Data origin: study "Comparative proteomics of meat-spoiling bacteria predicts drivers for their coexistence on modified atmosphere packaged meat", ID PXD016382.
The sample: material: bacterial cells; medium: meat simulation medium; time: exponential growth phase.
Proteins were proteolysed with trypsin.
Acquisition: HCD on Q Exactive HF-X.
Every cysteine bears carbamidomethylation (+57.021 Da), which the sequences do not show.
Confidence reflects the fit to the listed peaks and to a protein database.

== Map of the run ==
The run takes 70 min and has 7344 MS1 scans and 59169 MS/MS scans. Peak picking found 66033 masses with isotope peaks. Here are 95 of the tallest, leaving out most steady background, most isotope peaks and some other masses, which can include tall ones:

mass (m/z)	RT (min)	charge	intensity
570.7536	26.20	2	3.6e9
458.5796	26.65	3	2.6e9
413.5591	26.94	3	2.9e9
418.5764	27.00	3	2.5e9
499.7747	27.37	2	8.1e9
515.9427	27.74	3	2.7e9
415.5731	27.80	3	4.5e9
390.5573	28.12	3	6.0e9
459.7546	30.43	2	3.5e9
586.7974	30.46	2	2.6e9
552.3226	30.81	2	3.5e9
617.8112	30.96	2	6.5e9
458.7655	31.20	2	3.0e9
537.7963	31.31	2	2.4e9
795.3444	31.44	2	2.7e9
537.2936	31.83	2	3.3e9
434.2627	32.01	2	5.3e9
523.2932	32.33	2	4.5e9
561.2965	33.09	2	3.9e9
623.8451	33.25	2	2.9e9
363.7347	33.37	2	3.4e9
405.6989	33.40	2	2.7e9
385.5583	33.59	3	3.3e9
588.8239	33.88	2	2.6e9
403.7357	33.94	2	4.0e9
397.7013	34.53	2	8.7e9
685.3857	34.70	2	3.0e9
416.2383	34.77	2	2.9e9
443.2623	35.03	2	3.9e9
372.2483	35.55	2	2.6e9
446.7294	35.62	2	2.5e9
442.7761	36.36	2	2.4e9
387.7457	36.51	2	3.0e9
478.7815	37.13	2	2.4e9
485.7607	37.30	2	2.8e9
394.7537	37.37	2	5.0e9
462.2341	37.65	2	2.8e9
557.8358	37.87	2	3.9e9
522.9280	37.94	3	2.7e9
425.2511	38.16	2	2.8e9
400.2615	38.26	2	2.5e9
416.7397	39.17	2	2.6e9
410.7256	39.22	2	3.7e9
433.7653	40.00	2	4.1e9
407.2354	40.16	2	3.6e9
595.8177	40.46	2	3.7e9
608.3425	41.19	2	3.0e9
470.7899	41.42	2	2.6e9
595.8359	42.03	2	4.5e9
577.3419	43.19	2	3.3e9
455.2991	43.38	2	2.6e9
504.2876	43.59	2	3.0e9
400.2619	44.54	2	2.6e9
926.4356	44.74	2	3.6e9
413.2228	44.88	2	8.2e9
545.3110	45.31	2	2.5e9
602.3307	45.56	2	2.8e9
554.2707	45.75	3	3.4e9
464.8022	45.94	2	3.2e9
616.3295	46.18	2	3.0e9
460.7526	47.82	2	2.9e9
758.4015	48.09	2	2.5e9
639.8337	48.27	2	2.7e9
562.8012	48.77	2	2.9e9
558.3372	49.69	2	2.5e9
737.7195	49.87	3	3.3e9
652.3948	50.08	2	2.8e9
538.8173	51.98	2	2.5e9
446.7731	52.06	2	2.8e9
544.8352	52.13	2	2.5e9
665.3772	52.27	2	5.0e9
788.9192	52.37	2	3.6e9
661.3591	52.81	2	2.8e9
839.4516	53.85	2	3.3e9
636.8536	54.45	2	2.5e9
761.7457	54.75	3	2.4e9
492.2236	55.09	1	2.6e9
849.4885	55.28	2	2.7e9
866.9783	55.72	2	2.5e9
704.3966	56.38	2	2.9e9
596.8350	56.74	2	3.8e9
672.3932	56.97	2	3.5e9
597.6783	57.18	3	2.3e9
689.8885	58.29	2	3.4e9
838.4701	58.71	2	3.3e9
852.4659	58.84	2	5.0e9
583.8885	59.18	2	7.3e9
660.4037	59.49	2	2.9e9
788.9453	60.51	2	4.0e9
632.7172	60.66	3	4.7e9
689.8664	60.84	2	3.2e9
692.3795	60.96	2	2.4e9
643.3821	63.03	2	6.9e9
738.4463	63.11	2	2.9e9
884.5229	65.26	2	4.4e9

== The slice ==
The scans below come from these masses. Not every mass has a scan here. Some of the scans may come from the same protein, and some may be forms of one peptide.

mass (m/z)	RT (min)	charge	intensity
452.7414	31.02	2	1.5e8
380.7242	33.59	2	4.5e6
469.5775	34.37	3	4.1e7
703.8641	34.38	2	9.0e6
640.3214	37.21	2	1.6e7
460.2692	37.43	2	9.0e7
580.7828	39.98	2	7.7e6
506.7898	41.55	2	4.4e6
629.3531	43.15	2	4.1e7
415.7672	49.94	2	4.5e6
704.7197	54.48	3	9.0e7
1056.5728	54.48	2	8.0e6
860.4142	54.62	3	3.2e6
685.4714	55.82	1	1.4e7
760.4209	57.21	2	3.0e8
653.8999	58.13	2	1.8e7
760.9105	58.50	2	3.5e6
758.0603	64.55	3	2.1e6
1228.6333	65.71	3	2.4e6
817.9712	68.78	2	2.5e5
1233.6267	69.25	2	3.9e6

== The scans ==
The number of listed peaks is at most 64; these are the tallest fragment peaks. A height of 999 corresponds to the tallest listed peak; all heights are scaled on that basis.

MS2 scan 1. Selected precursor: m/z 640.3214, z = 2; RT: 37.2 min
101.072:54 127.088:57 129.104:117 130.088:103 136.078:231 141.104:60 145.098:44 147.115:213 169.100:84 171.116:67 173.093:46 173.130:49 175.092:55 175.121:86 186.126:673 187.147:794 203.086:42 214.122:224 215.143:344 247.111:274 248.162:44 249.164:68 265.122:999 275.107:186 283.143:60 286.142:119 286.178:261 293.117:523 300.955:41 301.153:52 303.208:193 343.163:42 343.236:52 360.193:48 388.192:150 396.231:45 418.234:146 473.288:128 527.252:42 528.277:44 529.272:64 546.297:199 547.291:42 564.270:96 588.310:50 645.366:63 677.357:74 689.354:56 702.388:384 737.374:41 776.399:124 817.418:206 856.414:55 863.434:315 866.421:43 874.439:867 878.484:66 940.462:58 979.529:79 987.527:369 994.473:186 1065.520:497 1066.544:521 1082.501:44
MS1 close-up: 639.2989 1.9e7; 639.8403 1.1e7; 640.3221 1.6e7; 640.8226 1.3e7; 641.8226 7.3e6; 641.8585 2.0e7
Interpretation: EYLGDGVQDGVK
Est. probability: 99%
Fragment annotation:
y_1	147.12
y_3	303.21
y_4	418.23
y_5	546.30
y_6	645.37
y_7	702.39
y_8	817.42
y_9	874.44
y_10	987.53
b_2	293.12
y_1-H2O	129.10
y_1-NH3	130.09
y_3-NH3	286.18
y_5-NH3	529.27
b_2-H2O	275.11
b_3-H2O	388.19
a_2	265.12
internal LG	171.12
internal LGD	286.14
Imm-Q	101.07
Imm-Y	136.08
Apparently also in the isolation window: TIAMSSTDGLQR/2 at m/z 640.33, with y_1 175.12, b_2 215.14, y_4 473.29, y_7 776.40, y_8 863.43, y_9 994.47, y_10 1065.52

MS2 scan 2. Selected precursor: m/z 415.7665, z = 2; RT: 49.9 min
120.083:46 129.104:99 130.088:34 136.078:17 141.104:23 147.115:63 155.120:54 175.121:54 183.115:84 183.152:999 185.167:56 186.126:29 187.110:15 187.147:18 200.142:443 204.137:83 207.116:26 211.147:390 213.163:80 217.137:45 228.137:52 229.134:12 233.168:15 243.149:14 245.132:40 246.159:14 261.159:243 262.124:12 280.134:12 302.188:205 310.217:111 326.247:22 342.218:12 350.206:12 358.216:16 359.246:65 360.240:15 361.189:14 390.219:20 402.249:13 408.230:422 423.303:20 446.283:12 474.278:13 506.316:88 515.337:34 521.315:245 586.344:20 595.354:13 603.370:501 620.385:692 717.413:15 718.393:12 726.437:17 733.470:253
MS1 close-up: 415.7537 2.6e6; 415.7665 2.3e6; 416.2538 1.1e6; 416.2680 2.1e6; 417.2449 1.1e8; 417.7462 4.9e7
Interpretation: unassigned

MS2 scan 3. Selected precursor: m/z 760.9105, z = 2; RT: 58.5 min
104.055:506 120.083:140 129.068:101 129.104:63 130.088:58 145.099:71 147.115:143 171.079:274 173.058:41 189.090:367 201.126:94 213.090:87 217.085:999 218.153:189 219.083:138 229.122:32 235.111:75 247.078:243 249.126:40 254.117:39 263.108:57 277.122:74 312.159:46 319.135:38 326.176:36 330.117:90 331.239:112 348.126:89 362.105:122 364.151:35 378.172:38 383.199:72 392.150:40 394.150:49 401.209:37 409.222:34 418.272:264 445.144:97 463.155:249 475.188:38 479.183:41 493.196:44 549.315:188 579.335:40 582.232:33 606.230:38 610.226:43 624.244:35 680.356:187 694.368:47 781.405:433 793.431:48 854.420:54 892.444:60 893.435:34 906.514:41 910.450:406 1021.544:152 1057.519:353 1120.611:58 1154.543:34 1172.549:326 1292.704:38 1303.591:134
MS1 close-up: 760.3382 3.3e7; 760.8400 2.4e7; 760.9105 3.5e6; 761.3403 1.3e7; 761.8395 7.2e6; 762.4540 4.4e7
Interpretation: EVTAVDLVN[Deamidated]AVYAR
Est. probability: 80%
Fragment annotation:
y_3	409.22
y_5	579.34
y_6	694.37
y_7	793.43
y_8	906.51
y_9	1021.54
y_10	1120.61
y_12	1292.70
b_2	229.12
b_4	401.21
b_3-H2O	312.16
b_4-H2O	383.20
a_2	201.13

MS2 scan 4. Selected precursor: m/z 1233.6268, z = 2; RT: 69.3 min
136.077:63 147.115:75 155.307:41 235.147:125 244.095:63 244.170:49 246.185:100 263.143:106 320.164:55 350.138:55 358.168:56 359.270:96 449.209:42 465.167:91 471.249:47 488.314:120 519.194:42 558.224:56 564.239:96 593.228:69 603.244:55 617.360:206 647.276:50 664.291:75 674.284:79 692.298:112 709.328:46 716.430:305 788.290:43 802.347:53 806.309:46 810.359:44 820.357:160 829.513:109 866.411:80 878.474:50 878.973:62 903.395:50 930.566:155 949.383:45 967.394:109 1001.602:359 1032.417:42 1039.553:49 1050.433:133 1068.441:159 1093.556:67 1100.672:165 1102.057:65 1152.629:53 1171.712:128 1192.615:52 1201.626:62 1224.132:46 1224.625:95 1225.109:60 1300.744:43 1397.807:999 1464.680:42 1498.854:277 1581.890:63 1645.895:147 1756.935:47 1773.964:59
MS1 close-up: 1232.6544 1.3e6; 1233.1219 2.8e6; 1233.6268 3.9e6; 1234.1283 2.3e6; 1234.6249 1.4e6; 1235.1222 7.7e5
Interpretation: VYGEDGAQM[Oxidation]TPEAVATIVEELVK via the M+1 peak
Est. probability: 99%
Fragment annotation:
y_1	147.12
y_2	246.19
y_3	359.27
y_4	488.31
y_5	617.36
y_6	716.43
y_7	829.51
y_8	930.57
y_9	1001.60
y_10	1100.67
y_11	1171.71
y_12	1300.74
y_13	1397.81
y_14	1498.85
y_15	1645.90
y_16	1773.96
y_21(2+)	1102.06
b_2	263.14
b_3	320.16
b_4	449.21
b_5	564.24
b_7	692.30
b_8	820.36
b_9	967.39
b_10	1068.44
y_15-CH4SO	1581.89
y_16-NH3	1756.94
y_16-H2O(2+)	878.47
y_16-NH3(2+)	878.97
y_21-NH3(2+)	1093.56
b_6-H2O	603.24
b_7-H2O	674.28
b_8-H2O	802.35
b_9-CH4SO	903.40
b_9-H2O	949.38
b_10-H2O	1050.43
a_2	235.15
p-H2O(2+)	1224.13
p-NH3(2+)	1224.63
internal DGA	244.10
internal YGE	350.14
internal VEE	358.17
internal YGED	465.17
internal IVEE	471.25
Imm-Y	136.08

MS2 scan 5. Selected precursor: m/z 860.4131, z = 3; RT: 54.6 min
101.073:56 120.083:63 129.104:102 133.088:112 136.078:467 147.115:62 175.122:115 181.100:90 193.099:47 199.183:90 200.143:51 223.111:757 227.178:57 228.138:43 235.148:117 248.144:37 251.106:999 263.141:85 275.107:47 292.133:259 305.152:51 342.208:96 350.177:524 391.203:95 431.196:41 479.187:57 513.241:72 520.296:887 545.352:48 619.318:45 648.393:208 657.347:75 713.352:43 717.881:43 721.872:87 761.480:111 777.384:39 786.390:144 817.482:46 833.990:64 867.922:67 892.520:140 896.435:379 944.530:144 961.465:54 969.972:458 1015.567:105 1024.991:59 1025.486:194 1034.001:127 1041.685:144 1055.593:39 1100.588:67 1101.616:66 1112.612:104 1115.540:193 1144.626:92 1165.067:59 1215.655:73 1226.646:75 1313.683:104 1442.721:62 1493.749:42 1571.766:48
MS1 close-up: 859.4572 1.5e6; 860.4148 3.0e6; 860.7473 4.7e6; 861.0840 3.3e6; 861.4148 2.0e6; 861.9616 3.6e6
Interpretation: SYVYQFGYEESNGYMLKPFTR
Est. probability: 99%
Fragment annotation:
y_1	175.12
y_4	520.30
y_5	648.39
y_6	761.48
y_7	892.52
y_8	1055.59
y_9	1112.61
y_10	1226.65
y_11	1313.68
y_11(2+)	657.35
y_12	1442.72
y_12(2+)	721.87
y_13	1571.77
y_13(2+)	786.39
y_14(2+)	867.92
y_15(2+)	896.44
y_16(2+)	969.97
y_17(2+)	1034.00
y_18(2+)	1115.54
y_19(2+)	1165.07
b_2	251.11
b_3	350.18
b_4	513.24
y_12-NH3(2+)	713.35
y_13-H2O(2+)	777.38
y_16-NH3(2+)	961.47
y_17-H2O(2+)	1024.99
y_17-NH3(2+)	1025.49
a_2	223.11
internal YV-CO	235.15
internal YV	263.14
internal YQ	292.13
internal VYQ	391.20
internal GYEE	479.19
Imm-Q	101.07
Imm-F	120.08
Imm-Y	136.08

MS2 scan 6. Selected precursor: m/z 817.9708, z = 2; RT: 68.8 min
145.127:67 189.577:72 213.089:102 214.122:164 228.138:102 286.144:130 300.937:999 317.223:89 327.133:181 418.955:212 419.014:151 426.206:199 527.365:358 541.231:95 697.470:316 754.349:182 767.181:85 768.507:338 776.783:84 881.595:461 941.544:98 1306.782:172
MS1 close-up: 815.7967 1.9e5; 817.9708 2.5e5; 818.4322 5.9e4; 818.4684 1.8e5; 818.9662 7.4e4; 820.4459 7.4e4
Interpretation: [Carbamyl]-GIDPDNVLAGLPIGIK
Est. probability: 85%
Fragment annotation:
y_3	317.22
y_5	527.37
y_7	697.47
y_8	768.51
y_9	881.60
y_13	1306.78
b_2	214.12
b_4	426.21
b_5	541.23
b_7	754.35
internal DP	213.09
internal PDN	327.13

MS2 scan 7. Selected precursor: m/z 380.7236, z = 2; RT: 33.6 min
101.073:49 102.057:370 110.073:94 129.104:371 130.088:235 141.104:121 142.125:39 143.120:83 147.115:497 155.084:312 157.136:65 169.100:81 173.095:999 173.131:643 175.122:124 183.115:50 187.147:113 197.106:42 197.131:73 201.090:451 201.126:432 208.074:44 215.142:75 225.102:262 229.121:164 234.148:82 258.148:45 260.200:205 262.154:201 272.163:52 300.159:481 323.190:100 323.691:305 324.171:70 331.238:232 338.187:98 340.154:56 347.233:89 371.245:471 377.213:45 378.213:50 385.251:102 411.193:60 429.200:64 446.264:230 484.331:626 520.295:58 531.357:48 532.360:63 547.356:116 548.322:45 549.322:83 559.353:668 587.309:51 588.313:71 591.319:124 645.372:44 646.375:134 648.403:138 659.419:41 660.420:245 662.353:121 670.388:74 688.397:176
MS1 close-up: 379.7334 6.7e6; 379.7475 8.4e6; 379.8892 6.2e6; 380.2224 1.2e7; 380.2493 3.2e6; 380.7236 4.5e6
Interpretation: AELDAIK via the M+1 peak
Est. probability: 99%
Fragment annotation:
y_1	147.12
y_2	260.20
y_3	331.24
y_4	446.26
y_5	559.35
y_6	688.40
b_2	201.09
b_4	429.20
y_1-H2O	129.10
y_1-NH3	130.09
y_6-H2O	670.39
b_4-H2O	411.19
a_2	173.10
internal LDA	300.16
Imm-E	102.06

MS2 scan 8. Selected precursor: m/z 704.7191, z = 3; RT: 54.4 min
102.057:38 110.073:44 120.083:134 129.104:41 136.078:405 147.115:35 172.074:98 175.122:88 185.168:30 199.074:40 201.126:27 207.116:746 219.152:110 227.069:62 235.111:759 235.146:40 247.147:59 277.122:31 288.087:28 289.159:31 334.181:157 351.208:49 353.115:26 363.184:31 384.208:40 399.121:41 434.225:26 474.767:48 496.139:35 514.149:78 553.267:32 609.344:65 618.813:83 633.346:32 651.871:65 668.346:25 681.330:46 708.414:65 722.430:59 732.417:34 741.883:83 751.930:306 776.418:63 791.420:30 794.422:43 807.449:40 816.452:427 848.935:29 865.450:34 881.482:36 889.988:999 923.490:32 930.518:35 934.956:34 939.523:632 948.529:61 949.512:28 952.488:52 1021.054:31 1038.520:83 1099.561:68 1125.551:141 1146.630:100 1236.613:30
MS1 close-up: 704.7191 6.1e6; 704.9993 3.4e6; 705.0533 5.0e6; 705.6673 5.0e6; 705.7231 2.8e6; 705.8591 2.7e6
Interpretation: AYVFESLRPTPELSYAIR
Est. probability: 99%
Fragment annotation:
y_1	175.12
y_5	609.34
y_6	722.43
y_8	948.53
y_8(2+)	474.77
y_10	1146.63
y_11(2+)	651.87
y_12(2+)	708.41
y_13(2+)	751.93
y_14(2+)	816.45
y_15(2+)	889.99
y_16(2+)	939.52
y_17(2+)	1021.05
b_2	235.11
b_3	334.18
y_8-H2O	930.52
y_14-H2O(2+)	807.45
y_15-NH3(2+)	881.48
a_2	207.12
internal SL	201.13
internal VF-CO	219.15
internal VF	247.15
internal FE	277.12
Imm-E	102.06
Imm-F	120.08
Imm-Y	136.08
Apparently also in the isolation window: EDGDDVFVHFSAIQSDGFK/3 at m/z 705.00, with y_1 147.12, y_3 351.21, y_5 553.27, y_6 681.33, y_8 865.45, y_9 952.49, y_10 1099.56, y_11 1236.61

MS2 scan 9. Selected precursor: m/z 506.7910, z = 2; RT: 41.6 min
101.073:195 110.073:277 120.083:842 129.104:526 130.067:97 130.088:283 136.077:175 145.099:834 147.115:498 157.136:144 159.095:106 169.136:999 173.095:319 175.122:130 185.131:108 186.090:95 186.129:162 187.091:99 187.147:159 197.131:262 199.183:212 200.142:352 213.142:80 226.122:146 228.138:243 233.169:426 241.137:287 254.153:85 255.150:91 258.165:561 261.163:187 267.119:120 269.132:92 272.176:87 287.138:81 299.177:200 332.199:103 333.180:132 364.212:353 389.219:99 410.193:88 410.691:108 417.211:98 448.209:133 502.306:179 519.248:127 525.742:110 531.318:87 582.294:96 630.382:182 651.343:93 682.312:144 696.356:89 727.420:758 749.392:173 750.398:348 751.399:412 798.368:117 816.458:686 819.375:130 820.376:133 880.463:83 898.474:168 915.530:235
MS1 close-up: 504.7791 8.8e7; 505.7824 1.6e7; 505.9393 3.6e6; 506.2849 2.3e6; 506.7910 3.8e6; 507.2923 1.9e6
Interpretation: PVGEVGDLVK
Est. probability: 90%
Fragment annotation:
y_1	147.12
y_5	531.32
y_6	630.38
y_8	816.46
y_9	915.53
b_2	197.13
b_3	254.15
y_1-H2O	129.10
y_1-NH3	130.09
b_8-H2O	749.39
a_2	169.14

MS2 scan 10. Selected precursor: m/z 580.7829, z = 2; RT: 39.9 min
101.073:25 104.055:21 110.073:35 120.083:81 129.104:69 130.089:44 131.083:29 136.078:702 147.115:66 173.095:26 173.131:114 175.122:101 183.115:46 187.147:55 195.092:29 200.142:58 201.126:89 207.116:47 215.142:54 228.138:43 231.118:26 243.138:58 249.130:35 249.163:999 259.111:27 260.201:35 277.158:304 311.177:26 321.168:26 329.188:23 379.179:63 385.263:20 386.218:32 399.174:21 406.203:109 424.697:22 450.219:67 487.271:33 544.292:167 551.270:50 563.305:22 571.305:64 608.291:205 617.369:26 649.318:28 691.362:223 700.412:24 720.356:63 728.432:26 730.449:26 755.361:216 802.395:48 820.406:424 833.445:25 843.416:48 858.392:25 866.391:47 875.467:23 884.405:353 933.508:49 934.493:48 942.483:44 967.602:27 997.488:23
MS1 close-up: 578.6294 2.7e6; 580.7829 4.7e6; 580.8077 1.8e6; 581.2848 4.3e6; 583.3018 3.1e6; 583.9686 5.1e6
Interpretation: YIEFGTAGM[Oxidation]R
Est. probability: 99%
Fragment annotation:
y_1	175.12
y_3	379.18
y_4	450.22
y_5	551.27
y_6	608.29
y_7	755.36
y_8	884.41
y_9	997.49
b_2	277.16
b_3	406.20
y_4-CH4SO	386.22
y_5-CH4SO	487.27
y_6-CH4SO	544.29
y_7-CH4SO	691.36
y_8-CH4SO	820.41
y_8-H2O	866.39
a_2	249.16
internal TA	173.10
internal IE-CO	215.14
internal IE	243.14
Imm-M	104.06
Imm-F	120.08
Imm-Y	136.08

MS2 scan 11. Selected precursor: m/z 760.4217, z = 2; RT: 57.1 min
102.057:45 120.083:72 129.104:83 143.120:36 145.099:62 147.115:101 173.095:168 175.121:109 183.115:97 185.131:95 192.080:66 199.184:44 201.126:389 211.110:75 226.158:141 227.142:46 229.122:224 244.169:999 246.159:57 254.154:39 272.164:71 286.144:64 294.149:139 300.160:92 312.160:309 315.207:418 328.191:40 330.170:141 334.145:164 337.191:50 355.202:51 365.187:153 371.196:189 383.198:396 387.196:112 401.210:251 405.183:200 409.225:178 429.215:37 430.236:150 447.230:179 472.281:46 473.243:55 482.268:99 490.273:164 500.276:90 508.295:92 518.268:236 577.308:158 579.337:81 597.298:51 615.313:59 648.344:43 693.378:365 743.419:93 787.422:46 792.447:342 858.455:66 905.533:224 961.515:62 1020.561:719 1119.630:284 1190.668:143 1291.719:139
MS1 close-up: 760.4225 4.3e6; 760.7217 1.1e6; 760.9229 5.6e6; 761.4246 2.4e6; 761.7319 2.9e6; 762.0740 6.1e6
Interpretation: EVTAVDLVNAVYAR
Est. probability: 99%
Fragment annotation:
y_1	175.12
y_2	246.16
y_3	409.23
y_4	508.30
y_5	579.34
y_6	693.38
y_7	792.45
y_8	905.53
y_9	1020.56
y_10	1119.63
y_11	1190.67
y_12	1291.72
b_2	229.12
b_3	330.17
b_4	401.21
b_5	500.28
b_6	615.31
b_2-H2O	211.11
b_3-H2O	312.16
b_4-H2O	383.20
b_5-H2O	482.27
b_6-H2O	597.30
a_1	102.06
a_2	201.13
a_5	472.28
internal TA-CO	145.10
internal TA	173.10
internal VTA-H2O	254.15
internal VTA	272.16
internal AVD	286.14
internal VDL	328.19

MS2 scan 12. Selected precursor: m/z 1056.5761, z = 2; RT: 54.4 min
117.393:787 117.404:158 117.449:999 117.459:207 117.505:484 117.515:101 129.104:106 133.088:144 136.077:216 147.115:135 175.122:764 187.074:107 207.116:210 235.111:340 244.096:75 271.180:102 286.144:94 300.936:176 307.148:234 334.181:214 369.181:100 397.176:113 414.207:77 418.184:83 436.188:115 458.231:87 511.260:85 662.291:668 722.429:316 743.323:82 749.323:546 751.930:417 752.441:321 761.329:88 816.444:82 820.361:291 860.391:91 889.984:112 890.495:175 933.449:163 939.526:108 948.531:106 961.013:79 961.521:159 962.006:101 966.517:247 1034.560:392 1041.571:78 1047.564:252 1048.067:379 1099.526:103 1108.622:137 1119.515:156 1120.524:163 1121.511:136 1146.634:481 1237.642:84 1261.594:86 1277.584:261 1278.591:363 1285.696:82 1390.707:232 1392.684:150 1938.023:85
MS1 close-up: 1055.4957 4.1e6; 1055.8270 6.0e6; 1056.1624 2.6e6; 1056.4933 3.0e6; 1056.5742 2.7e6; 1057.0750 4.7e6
The same neutral mass as scan 8, at another charge and at about the same time. Shared peaks include scan 8's y_1, y_6, y_8, y_10, y_13(2+), y_14(2+), y_15(2+) and y_16(2+).
Interpretation: AYVFESLRPTPELSYAIR
Est. probability: 90%
Fragment annotation:
y_1	175.12
y_6	722.43
y_8	948.53
y_10	1146.63
y_13(2+)	751.93
y_14(2+)	816.44
y_15(2+)	889.98
y_16(2+)	939.53
b_2	235.11
b_3	334.18
b_8	966.52
b_12	1390.71
b_17	1938.02
y_2-NH3	271.18
y_11-NH3	1285.70
b_17-NH3(2+)	961.01
a_2	207.12
p-H2O(2+)	1047.56
p-NH3(2+)	1048.07
Imm-Y	136.08
b_17-NH3(2+)+i	961.52
Apparently also in the isolation window: GVSVECEVGSIGGEEDGIIGTGELASPEECK/3 at m/z 1055.50, with y_1 147.12, y_2 307.15, y_3 436.19, y_5 662.29, y_6 749.32, b_7 761.33, y_7 820.36, b_8 860.39, y_8 933.45, y_10 1119.52, y_12 1277.58

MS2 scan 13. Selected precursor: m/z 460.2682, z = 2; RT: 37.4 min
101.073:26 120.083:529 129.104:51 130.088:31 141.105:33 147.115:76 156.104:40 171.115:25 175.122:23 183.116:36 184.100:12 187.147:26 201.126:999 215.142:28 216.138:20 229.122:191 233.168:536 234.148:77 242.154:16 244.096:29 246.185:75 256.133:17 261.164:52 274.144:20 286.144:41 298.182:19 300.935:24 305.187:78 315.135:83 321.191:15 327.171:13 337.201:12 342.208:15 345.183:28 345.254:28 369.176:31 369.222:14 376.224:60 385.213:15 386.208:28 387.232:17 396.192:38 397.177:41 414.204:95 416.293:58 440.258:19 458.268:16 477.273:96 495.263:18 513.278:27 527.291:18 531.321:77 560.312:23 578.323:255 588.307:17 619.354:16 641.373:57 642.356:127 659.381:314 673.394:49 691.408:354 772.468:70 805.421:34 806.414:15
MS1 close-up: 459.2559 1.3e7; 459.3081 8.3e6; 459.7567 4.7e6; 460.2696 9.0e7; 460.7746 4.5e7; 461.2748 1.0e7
Interpretation: DILTTAASK
Est. probability: 90%
Fragment annotation:
y_1	147.12
y_2	234.15
y_3	305.19
y_4	376.22
y_5	477.27
y_6	578.32
y_7	691.41
b_2	229.12
b_3	342.21
y_1-H2O	129.10
y_1-NH3	130.09
y_2-H2O	216.14
y_6-H2O	560.31
y_7-H2O	673.39
y_7-H2O(2+)	337.20
a_2	201.13
internal LT-CO	187.15
internal LT	215.14
internal TTA-H2O	256.13
internal TTA	274.14
internal TTAA	345.18
internal LTTA	387.23

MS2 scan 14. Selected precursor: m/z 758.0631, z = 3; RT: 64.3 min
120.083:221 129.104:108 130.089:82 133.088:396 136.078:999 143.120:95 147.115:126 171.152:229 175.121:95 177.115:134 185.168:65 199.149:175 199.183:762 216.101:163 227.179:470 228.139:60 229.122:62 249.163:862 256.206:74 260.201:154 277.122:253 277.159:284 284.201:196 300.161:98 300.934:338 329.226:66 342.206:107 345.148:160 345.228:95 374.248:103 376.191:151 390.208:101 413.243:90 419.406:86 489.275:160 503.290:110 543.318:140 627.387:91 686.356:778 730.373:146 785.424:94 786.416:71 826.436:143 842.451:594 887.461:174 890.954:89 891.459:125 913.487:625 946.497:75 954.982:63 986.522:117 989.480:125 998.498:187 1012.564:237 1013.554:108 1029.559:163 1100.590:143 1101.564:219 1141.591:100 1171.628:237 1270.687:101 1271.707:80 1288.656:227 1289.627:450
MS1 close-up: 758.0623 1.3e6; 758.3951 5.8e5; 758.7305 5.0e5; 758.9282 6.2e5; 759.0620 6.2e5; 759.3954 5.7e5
Interpretation: YLSQEFAYVAASVLAM[Oxidation]HDIK
Est. probability: 99%
Fragment annotation:
y_1	147.12
y_2	260.20
y_6	730.37
y_9	1029.56
y_10	1100.59
y_11	1171.63
y_12	1270.69
y_15(2+)	826.44
y_16(2+)	890.95
y_17(2+)	954.98
y_18(2+)	998.50
b_2	277.16
y_1-H2O	129.10
y_1-NH3	130.09
y_17-NH3(2+)	946.50
y_18-H2O(2+)	989.48
a_2	249.16
internal VLA	284.20
internal SQE	345.15
Imm-F	120.08
Imm-Y	136.08
y_16(2+)+i	891.46

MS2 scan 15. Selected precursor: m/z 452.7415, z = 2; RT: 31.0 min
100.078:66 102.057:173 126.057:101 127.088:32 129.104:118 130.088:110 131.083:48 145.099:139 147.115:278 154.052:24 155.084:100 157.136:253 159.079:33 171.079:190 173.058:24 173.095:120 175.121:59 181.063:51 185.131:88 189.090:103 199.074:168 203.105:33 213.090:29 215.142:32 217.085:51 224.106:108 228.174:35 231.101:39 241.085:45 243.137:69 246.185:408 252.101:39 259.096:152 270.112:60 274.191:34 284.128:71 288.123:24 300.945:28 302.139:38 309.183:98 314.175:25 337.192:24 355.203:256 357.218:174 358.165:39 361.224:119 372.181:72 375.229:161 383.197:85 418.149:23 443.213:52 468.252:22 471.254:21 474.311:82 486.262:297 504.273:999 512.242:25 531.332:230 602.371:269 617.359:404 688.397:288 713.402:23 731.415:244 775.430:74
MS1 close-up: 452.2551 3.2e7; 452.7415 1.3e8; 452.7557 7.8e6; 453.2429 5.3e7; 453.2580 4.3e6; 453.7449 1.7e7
Interpretation: ESAIEEVK
Est. probability: 99%
Fragment annotation:
y_1	147.12
y_2	246.19
y_3	375.23
y_4	504.27
y_5	617.36
y_5(2+)	309.18
y_6	688.40
y_7	775.43
b_2	217.09
b_3	288.12
y_1-H2O	129.10
y_1-NH3	130.09
y_2-H2O	228.17
y_3-H2O	357.22
y_4-H2O	486.26
b_2-H2O	199.07
b_3-H2O	270.11
b_4-H2O	383.20
b_5-H2O	512.24
a_1	102.06
a_2	189.09
internal SA-CO	131.08
internal AI-CO	157.14
internal SA	159.08
internal AI	185.13
internal IE-CO	215.14
internal EE-CO	231.10
internal EE-H2O	241.09
internal IE	243.14
internal EE	259.10
internal AIE	314.18
internal EEV	358.17
internal IEE	372.18
internal IEEV	471.25

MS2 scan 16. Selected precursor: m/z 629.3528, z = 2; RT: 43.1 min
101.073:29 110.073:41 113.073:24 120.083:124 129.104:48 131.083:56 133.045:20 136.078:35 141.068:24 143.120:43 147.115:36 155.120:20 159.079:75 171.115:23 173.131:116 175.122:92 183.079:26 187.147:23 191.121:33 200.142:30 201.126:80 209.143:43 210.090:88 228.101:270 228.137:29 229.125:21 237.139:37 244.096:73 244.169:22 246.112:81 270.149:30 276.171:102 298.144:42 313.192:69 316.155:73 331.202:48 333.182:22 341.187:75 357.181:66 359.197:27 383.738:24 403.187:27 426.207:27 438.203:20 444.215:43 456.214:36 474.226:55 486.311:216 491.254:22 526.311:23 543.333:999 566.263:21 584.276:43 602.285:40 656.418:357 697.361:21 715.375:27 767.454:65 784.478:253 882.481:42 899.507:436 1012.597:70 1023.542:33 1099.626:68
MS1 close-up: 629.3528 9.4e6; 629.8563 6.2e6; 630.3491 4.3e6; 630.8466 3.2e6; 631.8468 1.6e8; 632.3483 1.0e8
Interpretation: ASSLDQIGPITR
Est. probability: 99%
Fragment annotation:
y_1	175.12
y_2	276.17
y_4	486.31
y_5	543.33
y_6	656.42
y_7	784.48
y_8	899.51
y_9	1012.60
y_10	1099.63
b_2	159.08
b_3	246.11
b_4	359.20
b_5	474.23
b_6	602.29
b_7	715.38
y_5-NH3	526.31
y_7-NH3	767.45
y_7-H2O(2+)	383.74
y_8-NH3	882.48
b_2-H2O	141.07
b_3-H2O	228.10
b_4-H2O	341.19
b_5-H2O	456.21
b_6-H2O	584.28
b_7-H2O	697.36
a_2	131.08
a_4	331.20
internal IG-CO	143.12
internal IG	171.12
internal SL-CO	173.13
internal SL	201.13
internal DQ	244.10
internal SLD-H2O	298.14
internal SLD	316.16
internal LDQ	357.18
internal SSLD	403.19
internal SLDQ	444.22
Imm-Q	101.07

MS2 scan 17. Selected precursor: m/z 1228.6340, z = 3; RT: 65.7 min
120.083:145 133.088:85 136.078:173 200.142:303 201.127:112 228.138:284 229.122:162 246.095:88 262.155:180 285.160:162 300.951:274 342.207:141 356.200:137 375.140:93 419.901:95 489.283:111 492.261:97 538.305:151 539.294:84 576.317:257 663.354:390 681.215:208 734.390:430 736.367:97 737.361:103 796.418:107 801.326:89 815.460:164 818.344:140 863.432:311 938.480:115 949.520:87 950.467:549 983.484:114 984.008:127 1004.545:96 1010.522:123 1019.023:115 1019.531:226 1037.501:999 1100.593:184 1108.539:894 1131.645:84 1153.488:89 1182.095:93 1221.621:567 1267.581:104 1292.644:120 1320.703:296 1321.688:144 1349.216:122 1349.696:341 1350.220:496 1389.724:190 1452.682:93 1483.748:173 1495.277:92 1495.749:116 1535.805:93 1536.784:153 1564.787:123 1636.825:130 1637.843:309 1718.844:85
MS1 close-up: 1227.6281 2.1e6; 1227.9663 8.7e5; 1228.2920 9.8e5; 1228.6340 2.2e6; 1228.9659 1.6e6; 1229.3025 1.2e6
Interpretation: NLGATVDEVSLPHIEYGVAAYYVLASSEASSNLSR via the M+1 peak
Est. probability: 99%
Fragment annotation:
y_2	262.16
y_4	489.28
y_5	576.32
y_6	663.35
y_7	734.39
y_8	863.43
y_9	950.47
y_10	1037.50
y_11	1108.54
y_12	1221.62
y_13	1320.70
y_14	1483.75
y_24(2+)	1292.64
y_25(2+)	1349.22
b_2	228.14
b_3	285.16
b_4	356.20
b_20(2+)	1019.02
b_22(2+)	1182.10
b_6-H2O	538.31
b_6-NH3	539.29
b_20-NH3(2+)	1010.52
a_2	200.14
internal TV	201.13
internal EV	229.12
Imm-Y	136.08
b_20(2+)+i	1019.53

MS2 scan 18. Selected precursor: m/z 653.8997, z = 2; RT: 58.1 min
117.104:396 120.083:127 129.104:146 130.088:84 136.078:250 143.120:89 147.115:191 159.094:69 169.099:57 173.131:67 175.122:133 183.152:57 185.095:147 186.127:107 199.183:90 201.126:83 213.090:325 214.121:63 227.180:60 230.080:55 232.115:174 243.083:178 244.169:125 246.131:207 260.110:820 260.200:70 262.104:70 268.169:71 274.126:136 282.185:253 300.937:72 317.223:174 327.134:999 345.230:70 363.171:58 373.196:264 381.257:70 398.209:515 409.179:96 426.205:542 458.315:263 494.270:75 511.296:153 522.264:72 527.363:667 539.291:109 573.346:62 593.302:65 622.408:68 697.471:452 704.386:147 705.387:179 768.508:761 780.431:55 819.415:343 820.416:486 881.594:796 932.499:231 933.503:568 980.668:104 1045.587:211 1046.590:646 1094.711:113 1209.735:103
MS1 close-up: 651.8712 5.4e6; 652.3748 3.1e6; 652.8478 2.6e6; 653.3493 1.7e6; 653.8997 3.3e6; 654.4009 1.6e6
Compared with scan 6, the neutral mass is about 328.14 Da lighter. The peaks in common include that scan's y_3, y_5, y_7, y_8 and y_9. Shifted by that mass: scan 6's b_5 to 213.09 (b_2 here), b_7 to 426.21 (b_4 here).
Interpretation: PDNVLAGLPIGIK
Est. probability: 99%
Fragment annotation:
y_1	147.12
y_2	260.20
y_3	317.22
y_5	527.36
y_7	697.47
y_8	768.51
y_9	881.59
y_10	980.67
y_11	1094.71
y_12	1209.74
b_2	213.09
b_3	327.13
b_4	426.21
b_5	539.29
b_8	780.43
y_1-H2O	129.10
y_1-NH3	130.09
b_4-NH3	409.18
b_5-NH3	522.26
b_6-NH3	593.30
a_2	185.10
a_4	398.21
a_5	511.30
internal NV-CO	186.13
internal NV	214.12
internal DN	230.08
internal GLP	268.17
internal GLPI	381.26

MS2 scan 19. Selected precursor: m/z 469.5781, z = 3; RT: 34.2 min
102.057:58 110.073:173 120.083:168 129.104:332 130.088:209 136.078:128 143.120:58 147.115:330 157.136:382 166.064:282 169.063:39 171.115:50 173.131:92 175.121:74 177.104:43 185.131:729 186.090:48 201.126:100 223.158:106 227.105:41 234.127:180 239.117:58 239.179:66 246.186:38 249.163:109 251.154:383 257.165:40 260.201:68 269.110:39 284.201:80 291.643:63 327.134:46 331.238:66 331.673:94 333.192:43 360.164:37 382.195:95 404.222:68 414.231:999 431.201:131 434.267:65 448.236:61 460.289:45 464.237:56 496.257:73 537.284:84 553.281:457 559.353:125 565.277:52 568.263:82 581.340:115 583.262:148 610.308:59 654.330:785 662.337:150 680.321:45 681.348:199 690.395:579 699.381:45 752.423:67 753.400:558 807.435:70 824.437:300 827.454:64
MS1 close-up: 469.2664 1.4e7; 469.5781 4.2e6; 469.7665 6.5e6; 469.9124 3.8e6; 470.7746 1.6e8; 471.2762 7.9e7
Interpretation: QMKPDPEFSTVK
Est. probability: 90%
Fragment annotation:
y_1	147.12
y_2	246.19
y_4	434.27
y_5	581.34
y_7	807.44
y_7(2+)	404.22
y_1-H2O	129.10
y_1-NH3	130.09
b_4-H2O(2+)	234.13
b_5-NH3	583.26
b_5-H2O(2+)	291.64
b_6-NH3	680.32
Imm-E	102.06
Imm-F	120.08

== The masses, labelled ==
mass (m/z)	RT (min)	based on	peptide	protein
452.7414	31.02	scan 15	ESAIEEVK	DUF2187 domain-containing protein (A0A1D2K490)
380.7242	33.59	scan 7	AELDAIK via the M+1 peak	Phosphoglucomutase (A0A1D2L4F6)
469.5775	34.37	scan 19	QMKPDPEFSTVK	Phosphoglucomutase (A0A1D2L4F6)
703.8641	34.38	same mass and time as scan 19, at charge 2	QMKPDPEFSTVK	Phosphoglucomutase (A0A1D2L4F6)
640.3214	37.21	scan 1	EYLGDGVQDGVK	gatA
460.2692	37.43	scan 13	DILTTAASK	gatA
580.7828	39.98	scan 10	YIEFGTAGM[Oxidation]R	Phosphoglucomutase (A0A1D2L4F6)
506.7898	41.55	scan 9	PVGEVGDLVK	DUF2187 domain-containing protein (A0A1D2K490)
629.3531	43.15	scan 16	ASSLDQIGPITR	gatA
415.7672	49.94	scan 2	unlabelled	-
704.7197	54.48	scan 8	AYVFESLRPTPELSYAIR	Phosphoglucomutase (A0A1D2L4F6)
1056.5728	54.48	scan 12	AYVFESLRPTPELSYAIR	Phosphoglucomutase (A0A1D2L4F6)
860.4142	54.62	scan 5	SYVYQFGYEESNGYMLKPFTR	Phosphoglucomutase (A0A1D2L4F6)
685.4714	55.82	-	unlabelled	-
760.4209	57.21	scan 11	EVTAVDLVNAVYAR	gatA
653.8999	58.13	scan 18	PDNVLAGLPIGIK	gatA
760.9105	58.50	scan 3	EVTAVDLVN[Deamidated]AVYAR (uncertain)	gatA, if the peptide is right
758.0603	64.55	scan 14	YLSQEFAYVAASVLAM[Oxidation]HDIK	Phosphoglucomutase (A0A1D2L4F6)
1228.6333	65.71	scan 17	NLGATVDEVSLPHIEYGVAAYYVLASSEASSNLSR via the M+1 peak	gatA
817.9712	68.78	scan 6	[Carbamyl]-GIDPDNVLAGLPIGIK	gatA
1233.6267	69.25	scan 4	VYGEDGAQM[Oxidation]TPEAVATIVEELVK via the M+1 peak	Phosphoglucomutase (A0A1D2L4F6)

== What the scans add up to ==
- Scans 1, 6, 11, 13, 16, 17 and 18: 7 peptides of Glutamyl-tRNA(Gln) amidotransferase subunit A (gatA, A0A1D2L951). These scans cover residues 19-32, 62-77, 84-92, 205-216, 264-275 and 287-321 of its 483 residues. Scan 3 may belong here too.
- Scans 4, 5, 7, 8, 10, 12, 14 and 19: 7 peptides of Phosphoglucomutase (CNY62_01030, A0A1D2L4F6). These scans cover residues 22-28, 41-50, 96-133, 157-179, 266-277 and 398-418 of its 576 residues.
- Scans 9 and 15: 2 peptides of DUF2187 domain-containing protein (BTBSAS_40124, A0A1D2K490). These scans cover residues 9-18 and 46-53 of its 70 residues.